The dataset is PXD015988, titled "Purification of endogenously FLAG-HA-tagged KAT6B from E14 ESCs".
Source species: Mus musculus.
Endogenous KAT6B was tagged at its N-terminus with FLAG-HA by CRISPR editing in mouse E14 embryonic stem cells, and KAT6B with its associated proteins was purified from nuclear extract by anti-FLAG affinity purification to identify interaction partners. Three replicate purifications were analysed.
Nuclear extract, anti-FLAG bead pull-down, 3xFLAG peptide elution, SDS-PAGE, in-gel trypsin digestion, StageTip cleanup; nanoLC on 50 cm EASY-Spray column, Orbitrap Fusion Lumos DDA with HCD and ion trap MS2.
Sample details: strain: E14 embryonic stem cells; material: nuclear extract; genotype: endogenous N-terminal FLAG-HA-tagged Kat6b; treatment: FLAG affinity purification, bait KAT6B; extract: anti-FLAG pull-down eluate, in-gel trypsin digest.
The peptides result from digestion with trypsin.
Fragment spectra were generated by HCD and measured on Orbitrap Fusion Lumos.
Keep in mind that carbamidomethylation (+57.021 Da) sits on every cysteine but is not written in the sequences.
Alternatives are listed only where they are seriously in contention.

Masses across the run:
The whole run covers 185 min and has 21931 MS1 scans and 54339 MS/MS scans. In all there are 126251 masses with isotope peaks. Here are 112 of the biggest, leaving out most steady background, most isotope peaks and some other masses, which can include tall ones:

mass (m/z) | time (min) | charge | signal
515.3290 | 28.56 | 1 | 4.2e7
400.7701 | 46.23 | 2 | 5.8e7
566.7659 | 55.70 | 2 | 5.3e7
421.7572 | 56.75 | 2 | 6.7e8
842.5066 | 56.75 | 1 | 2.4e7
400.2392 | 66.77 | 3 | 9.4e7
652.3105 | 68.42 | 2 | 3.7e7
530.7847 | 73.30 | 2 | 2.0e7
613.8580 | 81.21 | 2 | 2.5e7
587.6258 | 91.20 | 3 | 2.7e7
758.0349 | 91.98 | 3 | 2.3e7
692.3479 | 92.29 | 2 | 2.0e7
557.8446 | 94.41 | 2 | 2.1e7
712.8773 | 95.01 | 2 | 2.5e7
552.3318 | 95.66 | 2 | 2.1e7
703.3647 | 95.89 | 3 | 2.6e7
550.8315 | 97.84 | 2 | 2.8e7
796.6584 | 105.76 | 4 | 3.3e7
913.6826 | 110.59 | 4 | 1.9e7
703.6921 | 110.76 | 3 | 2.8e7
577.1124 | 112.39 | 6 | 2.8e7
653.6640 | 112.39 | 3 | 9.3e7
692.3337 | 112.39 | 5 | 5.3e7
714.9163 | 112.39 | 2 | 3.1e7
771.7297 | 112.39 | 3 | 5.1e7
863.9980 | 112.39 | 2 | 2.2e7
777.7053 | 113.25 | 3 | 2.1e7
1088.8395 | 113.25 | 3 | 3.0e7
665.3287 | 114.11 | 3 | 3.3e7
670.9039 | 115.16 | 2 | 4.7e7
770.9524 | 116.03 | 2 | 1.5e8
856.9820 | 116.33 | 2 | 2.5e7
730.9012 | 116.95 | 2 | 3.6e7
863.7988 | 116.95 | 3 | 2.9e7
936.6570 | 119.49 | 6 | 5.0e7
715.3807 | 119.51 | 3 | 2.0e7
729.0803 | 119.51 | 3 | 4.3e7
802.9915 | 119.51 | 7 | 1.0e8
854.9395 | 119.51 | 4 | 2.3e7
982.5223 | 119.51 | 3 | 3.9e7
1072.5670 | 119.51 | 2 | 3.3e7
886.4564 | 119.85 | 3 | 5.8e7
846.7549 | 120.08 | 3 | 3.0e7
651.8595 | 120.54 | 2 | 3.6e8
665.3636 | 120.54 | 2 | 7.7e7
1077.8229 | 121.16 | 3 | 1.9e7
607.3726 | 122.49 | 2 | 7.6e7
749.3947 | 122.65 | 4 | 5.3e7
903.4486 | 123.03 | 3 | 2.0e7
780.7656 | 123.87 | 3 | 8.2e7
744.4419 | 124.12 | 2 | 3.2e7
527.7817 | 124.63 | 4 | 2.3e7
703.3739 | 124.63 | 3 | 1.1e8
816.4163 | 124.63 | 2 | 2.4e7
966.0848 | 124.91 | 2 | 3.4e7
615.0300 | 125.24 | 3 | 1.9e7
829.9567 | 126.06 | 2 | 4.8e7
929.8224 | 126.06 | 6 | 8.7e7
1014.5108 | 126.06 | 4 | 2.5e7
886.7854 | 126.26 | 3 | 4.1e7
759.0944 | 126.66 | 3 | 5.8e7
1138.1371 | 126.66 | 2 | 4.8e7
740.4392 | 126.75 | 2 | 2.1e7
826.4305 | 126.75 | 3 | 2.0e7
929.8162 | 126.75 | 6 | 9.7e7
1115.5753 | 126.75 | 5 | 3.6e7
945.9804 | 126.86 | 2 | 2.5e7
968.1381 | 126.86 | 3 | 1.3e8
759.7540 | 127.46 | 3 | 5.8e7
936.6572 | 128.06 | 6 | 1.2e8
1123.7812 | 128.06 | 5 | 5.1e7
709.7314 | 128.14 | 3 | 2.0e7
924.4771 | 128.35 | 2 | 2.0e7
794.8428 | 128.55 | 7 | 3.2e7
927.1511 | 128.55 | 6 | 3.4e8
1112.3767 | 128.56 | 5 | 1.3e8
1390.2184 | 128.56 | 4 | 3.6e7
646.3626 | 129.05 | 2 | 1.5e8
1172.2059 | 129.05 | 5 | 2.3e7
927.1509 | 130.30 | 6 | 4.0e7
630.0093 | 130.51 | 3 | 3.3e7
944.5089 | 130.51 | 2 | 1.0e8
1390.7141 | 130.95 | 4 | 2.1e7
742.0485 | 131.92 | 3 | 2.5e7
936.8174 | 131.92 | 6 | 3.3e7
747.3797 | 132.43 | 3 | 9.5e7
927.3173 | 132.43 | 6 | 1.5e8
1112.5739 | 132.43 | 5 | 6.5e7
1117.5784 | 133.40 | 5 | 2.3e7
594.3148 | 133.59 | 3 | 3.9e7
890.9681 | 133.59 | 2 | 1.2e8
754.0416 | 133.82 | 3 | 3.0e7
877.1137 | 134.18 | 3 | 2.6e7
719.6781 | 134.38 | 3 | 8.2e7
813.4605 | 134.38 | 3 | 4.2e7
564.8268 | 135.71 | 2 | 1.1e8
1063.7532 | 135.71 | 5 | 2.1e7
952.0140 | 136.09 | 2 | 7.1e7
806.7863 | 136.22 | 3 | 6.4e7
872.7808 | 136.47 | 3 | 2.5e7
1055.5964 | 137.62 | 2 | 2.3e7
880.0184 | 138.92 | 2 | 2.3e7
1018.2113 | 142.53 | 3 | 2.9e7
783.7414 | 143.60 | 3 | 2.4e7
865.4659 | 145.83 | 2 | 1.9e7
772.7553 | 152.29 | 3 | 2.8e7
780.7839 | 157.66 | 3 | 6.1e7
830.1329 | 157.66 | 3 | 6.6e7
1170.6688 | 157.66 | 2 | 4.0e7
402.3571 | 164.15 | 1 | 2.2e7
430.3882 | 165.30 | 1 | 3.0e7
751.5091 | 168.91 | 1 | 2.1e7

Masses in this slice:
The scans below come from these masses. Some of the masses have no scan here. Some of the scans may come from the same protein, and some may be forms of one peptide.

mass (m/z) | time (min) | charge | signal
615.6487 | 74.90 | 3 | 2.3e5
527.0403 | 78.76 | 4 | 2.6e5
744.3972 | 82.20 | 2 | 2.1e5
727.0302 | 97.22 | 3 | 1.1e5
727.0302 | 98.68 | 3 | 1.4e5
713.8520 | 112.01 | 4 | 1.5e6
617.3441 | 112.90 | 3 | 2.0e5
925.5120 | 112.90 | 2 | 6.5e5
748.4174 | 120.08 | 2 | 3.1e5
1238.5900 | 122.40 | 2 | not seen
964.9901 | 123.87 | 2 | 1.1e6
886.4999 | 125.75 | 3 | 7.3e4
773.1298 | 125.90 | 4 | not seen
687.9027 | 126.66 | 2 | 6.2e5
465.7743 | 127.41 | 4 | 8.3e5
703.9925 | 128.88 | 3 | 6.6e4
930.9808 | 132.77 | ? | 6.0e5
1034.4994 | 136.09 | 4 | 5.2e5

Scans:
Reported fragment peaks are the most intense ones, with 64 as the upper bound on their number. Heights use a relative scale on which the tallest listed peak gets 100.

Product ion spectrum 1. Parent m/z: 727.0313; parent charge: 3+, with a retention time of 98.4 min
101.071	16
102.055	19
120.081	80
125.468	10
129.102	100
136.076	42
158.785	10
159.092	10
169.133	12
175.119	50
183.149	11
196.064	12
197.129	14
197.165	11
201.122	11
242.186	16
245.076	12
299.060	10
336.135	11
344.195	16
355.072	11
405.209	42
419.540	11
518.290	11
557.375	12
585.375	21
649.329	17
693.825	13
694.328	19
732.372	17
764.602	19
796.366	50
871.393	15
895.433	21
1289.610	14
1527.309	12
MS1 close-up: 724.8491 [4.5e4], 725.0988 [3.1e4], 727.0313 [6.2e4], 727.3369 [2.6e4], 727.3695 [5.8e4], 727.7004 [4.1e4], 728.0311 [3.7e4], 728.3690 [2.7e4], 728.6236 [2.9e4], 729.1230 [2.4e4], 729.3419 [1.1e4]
Matched peaks: 175.12 is y1, 405.21 is y3, 518.29 is y4, 649.33 is y5, 796.37 is y6, 895.43 is y7, 871.39 is y14++, 242.19 is b2, 585.38 is b5, 732.37 is y6-CH4SO, 169.13 is PV-CO internal, 197.13 is PV internal, 245.08 is DE internal, 344.20 is PVF internal, 101.07 is imm(Q), 102.06 is imm(E), 120.08 is imm(F)
Peptide candidates:
#1 KLPVFPTQDEEVM[+15.9949]MLTER (prob. 0.95)

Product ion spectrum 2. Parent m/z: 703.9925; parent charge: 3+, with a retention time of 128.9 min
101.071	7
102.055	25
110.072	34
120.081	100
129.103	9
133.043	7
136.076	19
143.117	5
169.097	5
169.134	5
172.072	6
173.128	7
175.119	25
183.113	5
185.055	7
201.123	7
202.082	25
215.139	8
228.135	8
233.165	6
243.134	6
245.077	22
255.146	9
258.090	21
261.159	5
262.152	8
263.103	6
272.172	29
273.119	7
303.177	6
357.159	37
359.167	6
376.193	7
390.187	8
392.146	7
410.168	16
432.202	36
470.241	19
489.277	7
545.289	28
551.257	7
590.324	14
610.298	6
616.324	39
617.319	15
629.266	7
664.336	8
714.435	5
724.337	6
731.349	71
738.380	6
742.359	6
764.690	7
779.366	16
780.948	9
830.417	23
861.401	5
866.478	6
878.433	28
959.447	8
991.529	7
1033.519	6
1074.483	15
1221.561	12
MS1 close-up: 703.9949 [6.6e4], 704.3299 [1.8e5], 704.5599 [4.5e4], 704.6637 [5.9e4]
Matched peaks: 175.12 is y1, 272.17 is y2, 432.20 is y3, 545.29 is y4, 616.32 is y5, 731.35 is y6, 830.42 is y7, 1074.48 is y9, 1221.56 is y10, 202.08 is b2, 273.12 is b3, 629.27 is b6, 742.36 is b7, 255.15 is y2-NH3, 185.06 is b2-NH3, 724.34 is b7-H2O, 169.10 is AP internal, 233.17 is IF-CO internal, 245.08 is DE internal, 258.09 is PC internal, 261.16 is IF internal, 263.10 is FD internal, 357.16 is PCV internal, 392.15 is FDE internal, 410.17 is FFD internal, 470.24 is PCVI internal, 102.06 is imm(E), 120.08 is imm(F), 133.04 is imm(C(cam))
Peptide candidates:
#1 NSAPCVIFFDEVDALCPR (prob. 0.99)

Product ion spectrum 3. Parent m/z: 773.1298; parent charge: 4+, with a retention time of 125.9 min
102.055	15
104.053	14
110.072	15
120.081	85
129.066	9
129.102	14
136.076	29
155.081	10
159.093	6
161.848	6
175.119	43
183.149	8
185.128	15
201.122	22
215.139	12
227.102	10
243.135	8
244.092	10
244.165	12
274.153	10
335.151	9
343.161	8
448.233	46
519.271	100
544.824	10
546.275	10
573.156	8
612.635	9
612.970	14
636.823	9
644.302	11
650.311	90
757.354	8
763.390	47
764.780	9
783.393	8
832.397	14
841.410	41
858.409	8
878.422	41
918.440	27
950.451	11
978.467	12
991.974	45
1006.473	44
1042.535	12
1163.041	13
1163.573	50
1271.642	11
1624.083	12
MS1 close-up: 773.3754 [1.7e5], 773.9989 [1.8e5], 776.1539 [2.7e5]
Matched peaks: 175.12 is y1, 335.15 is y2, 448.23 is y3, 519.27 is y4, 650.31 is y5, 763.39 is y6, 878.42 is y7, 1006.47 is y9, 841.41 is b14++, 918.44 is b16++, 612.64 is b16+++, 991.97 is b17++, 832.40 is b7-NH3, 183.15 is a2, 129.07 is GA internal, 155.08 is PG internal, 185.13 is LA internal, 215.14 is LT internal, 227.10 is PE internal, 244.09 is GAD internal, 343.16 is VGAD internal, 102.06 is imm(E), 104.05 is imm(M), 110.07 is imm(H), 120.08 is imm(F), 612.97 is b16+++ M+1
Peptide candidates:
#1 LPETFNFCHLAHLTPGFVGADLMALCR isolated at M+2 (prob. 0.90)

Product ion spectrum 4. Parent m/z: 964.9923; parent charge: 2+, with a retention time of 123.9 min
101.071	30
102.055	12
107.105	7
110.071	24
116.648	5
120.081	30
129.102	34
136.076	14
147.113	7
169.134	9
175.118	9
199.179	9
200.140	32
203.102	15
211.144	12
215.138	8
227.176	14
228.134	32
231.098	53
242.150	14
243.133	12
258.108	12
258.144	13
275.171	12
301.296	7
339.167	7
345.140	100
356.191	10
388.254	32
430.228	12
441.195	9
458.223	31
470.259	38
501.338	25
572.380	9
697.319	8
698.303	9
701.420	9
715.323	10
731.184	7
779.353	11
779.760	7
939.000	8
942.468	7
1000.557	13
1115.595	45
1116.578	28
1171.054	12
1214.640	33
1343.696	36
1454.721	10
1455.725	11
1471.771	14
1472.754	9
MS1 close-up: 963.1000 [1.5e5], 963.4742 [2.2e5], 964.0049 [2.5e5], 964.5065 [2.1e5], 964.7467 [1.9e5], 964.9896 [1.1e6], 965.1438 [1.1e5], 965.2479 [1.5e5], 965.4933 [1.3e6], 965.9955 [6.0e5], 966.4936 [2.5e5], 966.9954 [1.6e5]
Matched peaks: 147.11 is y1, 275.17 is y2, 388.25 is y3, 501.34 is y4, 572.38 is y5, 701.42 is y6, 1000.56 is y9, 1115.60 is y10, 1343.70 is y12, 1471.77 is y13, 231.10 is b2, 345.14 is b3, 458.22 is b4, 715.32 is b6, 129.10 is y1-H2O, 258.14 is y2-NH3, 1454.72 is y13-NH3, 441.20 is b4-NH3, 697.32 is b6-H2O, 698.30 is b6-NH3, 203.10 is a2, 430.23 is a4, 199.18 is LL-CO internal, 200.14 is NL-CO internal, 215.14 is EI-CO internal, 227.18 is LL internal, 228.13 is NL internal, 242.15 is LQ internal, 243.13 is EI internal, 258.11 is QE internal, 356.19 is NLQ internal, 470.26 is LQEV internal, 101.07 is imm(Q), 102.06 is imm(E), 1455.73 is y13-NH3 M+1
Peptide candidates:
#1 TENLQEVDGEIEALLQK (prob. 0.99)

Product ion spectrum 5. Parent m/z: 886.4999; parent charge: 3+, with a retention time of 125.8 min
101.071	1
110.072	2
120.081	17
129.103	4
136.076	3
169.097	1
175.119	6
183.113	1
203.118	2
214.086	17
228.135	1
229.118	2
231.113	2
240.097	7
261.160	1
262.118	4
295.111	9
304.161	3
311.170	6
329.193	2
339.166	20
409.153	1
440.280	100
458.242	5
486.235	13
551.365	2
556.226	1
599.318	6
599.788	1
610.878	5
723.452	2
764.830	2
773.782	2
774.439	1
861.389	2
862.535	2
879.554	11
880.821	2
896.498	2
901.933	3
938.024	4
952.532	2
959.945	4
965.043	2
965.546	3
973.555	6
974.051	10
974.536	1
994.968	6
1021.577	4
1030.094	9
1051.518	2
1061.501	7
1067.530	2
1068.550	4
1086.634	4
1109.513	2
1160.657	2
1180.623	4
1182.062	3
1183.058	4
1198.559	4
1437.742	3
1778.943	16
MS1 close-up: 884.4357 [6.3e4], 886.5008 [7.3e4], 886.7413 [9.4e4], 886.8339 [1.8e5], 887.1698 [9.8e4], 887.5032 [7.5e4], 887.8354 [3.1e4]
Matched peaks: 175.12 is y1, 329.19 is y3, 879.55 is y8, 440.28 is y8++, 610.88 is y11++, 938.02 is y17++, 973.56 is y18++, 1030.09 is y19++, 1086.63 is y20++, 773.78 is y21+++, 240.10 is b2, 339.17 is b3, 486.24 is b4, 599.32 is b5, 1437.74 is b13, 1778.94 is b16, 965.04 is y18-NH3++, 311.17 is a3, 458.24 is a4, 880.82 is precursor-NH3+++, 169.10 is PA internal, 228.14 is QV internal, 229.12 is DI internal, 261.16 is FI internal, 551.37 is PAILR internal, 101.07 is imm(Q), 120.08 is imm(F), 965.55 is y18-NH3++ M+1, 974.05 is y18++ M+1
Peptide candidates:
#1 [-17.0265]-QQVFILAATNRPDIIDPAILRPGR (prob. 0.90)

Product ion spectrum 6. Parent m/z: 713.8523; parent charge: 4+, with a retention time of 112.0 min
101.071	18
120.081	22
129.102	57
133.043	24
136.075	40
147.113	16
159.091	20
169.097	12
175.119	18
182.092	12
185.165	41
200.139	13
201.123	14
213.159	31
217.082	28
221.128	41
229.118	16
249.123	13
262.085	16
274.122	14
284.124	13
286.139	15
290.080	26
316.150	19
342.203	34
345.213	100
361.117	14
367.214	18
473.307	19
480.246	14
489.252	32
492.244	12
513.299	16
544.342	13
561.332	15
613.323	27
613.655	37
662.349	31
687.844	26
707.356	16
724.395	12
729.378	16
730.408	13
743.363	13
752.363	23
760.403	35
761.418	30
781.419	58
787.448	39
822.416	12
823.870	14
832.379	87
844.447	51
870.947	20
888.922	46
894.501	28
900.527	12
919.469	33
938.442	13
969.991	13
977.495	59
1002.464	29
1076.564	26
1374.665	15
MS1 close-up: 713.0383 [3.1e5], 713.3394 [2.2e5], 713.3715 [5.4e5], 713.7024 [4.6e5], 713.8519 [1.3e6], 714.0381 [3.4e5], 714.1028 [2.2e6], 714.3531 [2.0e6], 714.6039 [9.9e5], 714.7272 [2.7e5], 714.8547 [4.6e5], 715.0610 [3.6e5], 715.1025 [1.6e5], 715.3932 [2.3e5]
Matched peaks: 147.11 is y1, 345.21 is y3, 473.31 is y4, 544.34 is y5, 787.45 is y7, 900.53 is y8, 687.84 is y12++, 752.36 is y13++, 832.38 is y14++, 888.92 is y15++, 249.12 is b2, 492.24 is b4, 662.35 is b6, 761.42 is b7, 977.50 is b9, 489.25 is b9++, 1076.56 is b10, 129.10 is y1-H2O, 743.36 is y13-H2O++, 823.87 is y14-NH3++, 844.45 is b8-H2O, 480.25 is b9-H2O++, 221.13 is a2, 185.17 is VL-CO internal, 200.14 is AK internal, 201.12 is VT internal, 213.16 is VL internal, 217.08 is TD internal, 229.12 is DL internal, 262.09 is CE-CO internal, 274.12 is LC internal, 286.14 is DLG internal, 290.08 is CE internal, 316.15 is VTD internal, 361.12 is CEA internal, 101.07 is imm(Q), 120.08 is imm(F), 133.04 is imm(C(cam)), 159.09 is imm(W)
Peptide candidates:
#1 TFKDLGVTDVLCEACDQLGWAKPTK (prob. 0.99)

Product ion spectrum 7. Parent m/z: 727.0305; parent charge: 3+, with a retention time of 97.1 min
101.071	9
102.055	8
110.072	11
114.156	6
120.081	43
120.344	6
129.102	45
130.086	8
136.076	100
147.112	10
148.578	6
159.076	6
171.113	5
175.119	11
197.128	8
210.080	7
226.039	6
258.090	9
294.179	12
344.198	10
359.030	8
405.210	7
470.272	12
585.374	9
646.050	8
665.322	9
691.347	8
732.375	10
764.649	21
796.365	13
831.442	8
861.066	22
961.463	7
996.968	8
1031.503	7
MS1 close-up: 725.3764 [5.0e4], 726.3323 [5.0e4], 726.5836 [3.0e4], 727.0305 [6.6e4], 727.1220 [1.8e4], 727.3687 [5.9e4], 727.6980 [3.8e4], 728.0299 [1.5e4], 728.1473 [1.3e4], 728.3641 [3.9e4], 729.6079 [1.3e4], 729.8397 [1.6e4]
The same precursor as scan 1. A modification may sit on another residue here, which would move the fragments between the two sites. The peaks in common include scan 1's b5, y1, y3 and y6.
Matched peaks: 175.12 is y1, 405.21 is y3, 665.32 is y5, 796.37 is y6, 585.37 is b5, 831.44 is y7-CH4SO, 101.07 is imm(Q), 102.06 is imm(E), 120.08 is imm(F)
Peptide candidates:
#1 KLPVFPTQDEEVMM[+15.9949]LTER (prob. 0.75)
#2 KLPVFPTQDEEVM[+15.9949]MLTER (prob. 0.15)
The site of the modification is ambiguous.

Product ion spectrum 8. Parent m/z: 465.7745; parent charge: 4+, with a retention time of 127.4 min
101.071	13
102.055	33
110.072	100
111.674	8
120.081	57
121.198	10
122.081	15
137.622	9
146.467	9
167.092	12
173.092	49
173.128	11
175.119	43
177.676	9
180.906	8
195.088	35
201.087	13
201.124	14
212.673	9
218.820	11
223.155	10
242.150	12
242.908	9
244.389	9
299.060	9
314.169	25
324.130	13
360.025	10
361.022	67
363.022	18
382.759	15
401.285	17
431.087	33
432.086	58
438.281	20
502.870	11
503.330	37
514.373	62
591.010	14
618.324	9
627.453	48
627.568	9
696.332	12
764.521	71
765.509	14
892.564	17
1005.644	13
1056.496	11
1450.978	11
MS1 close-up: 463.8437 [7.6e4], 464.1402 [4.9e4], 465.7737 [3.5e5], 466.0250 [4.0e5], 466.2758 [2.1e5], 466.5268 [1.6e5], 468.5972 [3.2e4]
Matched peaks: 175.12 is y1, 401.29 is y3, 514.37 is y4, 627.45 is y5, 764.52 is y6, 382.76 is y6++, 892.56 is y7, 1005.64 is y8, 503.33 is y8++, 201.09 is b2, 438.28 is y7-NH3++, 173.09 is a2, 167.09 is GH-CO internal, 173.13 is LS-CO internal, 195.09 is GH internal, 201.12 is LS internal, 242.15 is LQ internal, 324.13 is EGH internal, 101.07 is imm(Q), 102.06 is imm(E), 110.07 is imm(H), 120.08 is imm(F)
Peptide candidates:
#1 AEGHFLSILQHLLLIR (prob. 0.99)

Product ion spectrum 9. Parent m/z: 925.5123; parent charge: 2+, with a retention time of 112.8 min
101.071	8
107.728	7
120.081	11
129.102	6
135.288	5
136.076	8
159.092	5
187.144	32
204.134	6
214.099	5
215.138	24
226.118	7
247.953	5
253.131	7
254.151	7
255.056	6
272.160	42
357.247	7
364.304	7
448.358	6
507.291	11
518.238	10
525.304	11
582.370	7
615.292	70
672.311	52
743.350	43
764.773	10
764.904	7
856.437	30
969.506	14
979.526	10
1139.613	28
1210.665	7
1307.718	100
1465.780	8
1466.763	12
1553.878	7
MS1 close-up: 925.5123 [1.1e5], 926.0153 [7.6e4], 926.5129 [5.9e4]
Matched peaks: 204.13 is y2, 518.24 is y5, 615.29 is y6, 672.31 is y7, 743.35 is y8, 856.44 is y9, 1139.61 is y12, 1210.67 is y13, 1307.72 is y14, 1465.78 is y16, 215.14 is b2, 272.16 is b3, 129.10 is y1-H2O, 254.15 is b3-H2O, 525.30 is b6-H2O, 187.14 is a2, 226.12 is PAG internal
Peptide candidates:
#1 TLGLGTPAGILLAGPPGCGK (prob. 0.99)

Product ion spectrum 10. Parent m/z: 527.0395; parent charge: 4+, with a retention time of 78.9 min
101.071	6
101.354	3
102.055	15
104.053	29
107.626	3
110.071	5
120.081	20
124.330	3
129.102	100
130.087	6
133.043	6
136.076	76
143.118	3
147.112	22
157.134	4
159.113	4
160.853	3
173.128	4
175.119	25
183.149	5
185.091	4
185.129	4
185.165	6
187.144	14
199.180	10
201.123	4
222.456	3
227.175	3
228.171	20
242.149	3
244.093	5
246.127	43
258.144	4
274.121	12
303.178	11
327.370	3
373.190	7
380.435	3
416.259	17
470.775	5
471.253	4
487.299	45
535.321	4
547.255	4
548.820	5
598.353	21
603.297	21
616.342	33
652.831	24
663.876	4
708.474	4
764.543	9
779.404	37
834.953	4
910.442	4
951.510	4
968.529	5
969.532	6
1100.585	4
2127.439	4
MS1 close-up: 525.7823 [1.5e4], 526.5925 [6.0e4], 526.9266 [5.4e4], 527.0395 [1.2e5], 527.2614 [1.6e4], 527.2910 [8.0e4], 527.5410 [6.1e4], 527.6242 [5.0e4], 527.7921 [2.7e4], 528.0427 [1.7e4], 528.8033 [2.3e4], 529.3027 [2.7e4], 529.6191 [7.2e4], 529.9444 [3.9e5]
Matched peaks: 175.12 is y1, 303.18 is y2, 416.26 is y3, 487.30 is y4, 616.34 is y5, 779.40 is y6, 910.44 is y7, 228.17 is b2, 548.82 is b10++, 598.35 is b11++, 663.88 is b12++, 157.13 is AL-CO internal, 173.13 is SI-CO internal, 185.09 is PS internal, 185.13 is AL internal, 201.12 is SI internal, 242.15 is LQ internal, 244.09 is DQ internal, 471.25 is KDQV internal, 101.07 is imm(Q), 102.06 is imm(E), 104.05 is imm(M), 136.08 is imm(Y)
Peptide candidates:
#1 VKPSISIKDQVMYEALQR (prob. 0.99)

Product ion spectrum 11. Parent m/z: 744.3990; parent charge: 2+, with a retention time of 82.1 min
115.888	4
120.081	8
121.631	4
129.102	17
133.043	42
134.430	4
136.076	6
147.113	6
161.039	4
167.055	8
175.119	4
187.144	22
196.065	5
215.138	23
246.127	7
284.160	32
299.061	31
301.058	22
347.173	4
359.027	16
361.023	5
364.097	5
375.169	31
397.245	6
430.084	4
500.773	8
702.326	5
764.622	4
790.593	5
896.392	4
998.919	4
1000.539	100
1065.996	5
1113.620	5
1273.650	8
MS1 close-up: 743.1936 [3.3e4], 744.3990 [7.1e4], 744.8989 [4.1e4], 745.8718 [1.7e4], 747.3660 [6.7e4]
Matched peaks: 175.12 is y1, 1000.54 is y9, 500.77 is y9++, 1113.62 is y10, 1273.65 is y11, 215.14 is b2, 375.17 is b3, 187.14 is a2, 347.17 is a3, 133.04 is imm(C(cam))
Peptide candidates:
#1 TLCIPTNTTPTLR (prob. 0.90)

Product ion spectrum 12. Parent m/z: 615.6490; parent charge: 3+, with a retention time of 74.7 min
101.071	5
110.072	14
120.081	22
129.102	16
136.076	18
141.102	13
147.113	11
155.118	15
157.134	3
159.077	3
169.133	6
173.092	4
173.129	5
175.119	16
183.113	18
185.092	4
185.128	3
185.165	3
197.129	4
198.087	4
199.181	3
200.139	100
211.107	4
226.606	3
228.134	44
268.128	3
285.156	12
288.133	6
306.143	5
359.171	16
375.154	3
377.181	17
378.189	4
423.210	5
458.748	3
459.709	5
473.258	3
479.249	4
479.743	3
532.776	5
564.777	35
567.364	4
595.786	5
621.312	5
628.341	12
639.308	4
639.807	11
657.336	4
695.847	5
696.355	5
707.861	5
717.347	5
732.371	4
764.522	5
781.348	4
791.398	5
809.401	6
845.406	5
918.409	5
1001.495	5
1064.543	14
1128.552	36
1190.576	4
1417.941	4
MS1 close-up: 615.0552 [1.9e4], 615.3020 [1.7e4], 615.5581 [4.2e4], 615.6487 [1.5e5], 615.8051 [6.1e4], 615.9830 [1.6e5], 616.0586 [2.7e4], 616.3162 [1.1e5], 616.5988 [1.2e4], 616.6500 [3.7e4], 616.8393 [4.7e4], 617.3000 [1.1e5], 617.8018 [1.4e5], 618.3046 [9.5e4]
Matched peaks: 147.11 is y1, 781.35 is y7, 918.41 is y8, 459.71 is y8++, 1128.55 is y10, 564.78 is y10++, 809.40 is y15++, 228.13 is b2, 285.16 is b3, 129.10 is y1-H2O, 173.09 is y3-NH3++, 717.35 is y7-CH4SO, 1064.54 is y10-CH4SO, 532.78 is y10-CH4SO++, 211.11 is b2-NH3, 268.13 is b3-NH3, 200.14 is a2, 157.13 is AI-CO internal, 185.13 is AI internal, 288.13 is GFT-H2O internal, 306.14 is GFT internal, 377.18 is GFTA internal, 101.07 is imm(Q), 110.07 is imm(H), 120.08 is imm(F)
Peptide candidates:
#1 NLGFTAIPLHGQM[+15.9949]SQSK (prob. 0.90)

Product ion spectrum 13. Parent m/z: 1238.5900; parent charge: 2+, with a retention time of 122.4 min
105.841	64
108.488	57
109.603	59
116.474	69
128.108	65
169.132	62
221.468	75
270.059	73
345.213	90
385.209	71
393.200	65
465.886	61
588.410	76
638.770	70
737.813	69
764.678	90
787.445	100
Against scan 6, the neutral mass is about 376.21 Da lighter. Recurring here: that scan's y3 and y7. Shifted by that mass: that scan's b7 to 385.21 (b4 here).
Matched peaks: 345.21 is y3, 787.45 is y7, 385.21 is b4
Peptide candidates:
#1 DLGVTDVLCEACDQLGWAKPTK (prob. 0.60)

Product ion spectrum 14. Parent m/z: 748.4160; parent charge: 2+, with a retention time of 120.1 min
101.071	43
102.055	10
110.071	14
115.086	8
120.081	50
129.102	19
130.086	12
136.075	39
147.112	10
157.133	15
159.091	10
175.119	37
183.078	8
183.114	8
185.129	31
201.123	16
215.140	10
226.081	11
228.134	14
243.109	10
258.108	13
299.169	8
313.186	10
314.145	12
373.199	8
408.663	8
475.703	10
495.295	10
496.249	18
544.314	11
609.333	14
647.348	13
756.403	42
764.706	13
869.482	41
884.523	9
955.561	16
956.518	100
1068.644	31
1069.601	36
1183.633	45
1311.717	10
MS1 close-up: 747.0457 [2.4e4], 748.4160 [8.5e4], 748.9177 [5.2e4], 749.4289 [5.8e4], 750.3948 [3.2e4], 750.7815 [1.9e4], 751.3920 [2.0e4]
Matched peaks: 175.12 is y1, 496.25 is y4, 609.33 is y5, 756.40 is y6, 869.48 is y7, 956.52 is y8, 1069.60 is y9, 1183.63 is y10, 1311.72 is y11, 185.13 is b2, 313.19 is b3, 647.35 is y11-H2O++, 157.13 is a2, 183.11 is LS-H2O internal, 201.12 is LS internal, 228.13 is NL internal, 243.11 is QN internal, 314.15 is AQN internal, 101.07 is imm(Q), 120.08 is imm(F)
Peptide candidates:
#1 IAQNLSIFLSSFR (prob. 0.99)

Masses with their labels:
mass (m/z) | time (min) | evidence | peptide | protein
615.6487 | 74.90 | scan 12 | NLGFTAIPLHGQM[+15.9949]SQSK | Ddx47
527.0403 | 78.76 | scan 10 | VKPSISIKDQVMYEALQR | Nvl
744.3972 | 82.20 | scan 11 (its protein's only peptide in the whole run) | TLCIPTNTTPTLR | Expressed sequence AU018091 (E9PWS4) (rests on one peptide)
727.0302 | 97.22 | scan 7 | KLPVFPTQDEEVMM[+15.9949]LTER (site uncertain) | Ddx47
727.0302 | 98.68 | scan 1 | KLPVFPTQDEEVM[+15.9949]MLTER | Ddx47
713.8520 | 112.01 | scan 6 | TFKDLGVTDVLCEACDQLGWAKPTK | Ddx47
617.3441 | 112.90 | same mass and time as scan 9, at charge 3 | TLGLGTPAGILLAGPPGCGK | Nvl
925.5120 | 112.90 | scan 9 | TLGLGTPAGILLAGPPGCGK | Nvl
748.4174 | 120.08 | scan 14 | IAQNLSIFLSSFR | Diaph3
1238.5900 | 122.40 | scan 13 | DLGVTDVLCEACDQLGWAKPTK (uncertain) | Ddx47, if the peptide is right
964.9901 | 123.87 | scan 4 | TENLQEVDGEIEALLQK | Nvl
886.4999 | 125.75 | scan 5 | [-17.0265]-QQVFILAATNRPDIIDPAILRPGR | Nvl
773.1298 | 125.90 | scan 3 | LPETFNFCHLAHLTPGFVGADLMALCR isolated at M+2 | Nvl
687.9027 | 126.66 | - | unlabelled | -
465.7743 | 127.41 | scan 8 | AEGHFLSILQHLLLIR | Diaph3
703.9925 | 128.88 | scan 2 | NSAPCVIFFDEVDALCPR | Nvl
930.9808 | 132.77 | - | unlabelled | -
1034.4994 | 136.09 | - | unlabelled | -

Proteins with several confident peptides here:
- Scans 1, 6, 7 and 12: 3 peptides of Probable ATP-dependent RNA helicase DDX47 (Ddx47, Q9CWX9). These scans cover residues 25-49, 285-301 and 385-402 of its 455 residues. Scan 13 may belong here too.
- Scans 2, 3, 4, 5, 9 and 10: 6 peptides of Nuclear valosin-containing protein-like (Nvl, Q9DBY8). These scans cover residues 231-247, 452-478, 608-627, 671-688, 715-738 and 834-851 of its 855 residues.
- Scans 8 and 14: 2 peptides of Protein diaphanous homolog 3 (Diaph3, Q9Z207). These scans cover residues 412-427 and 698-710 of its 1171 residues.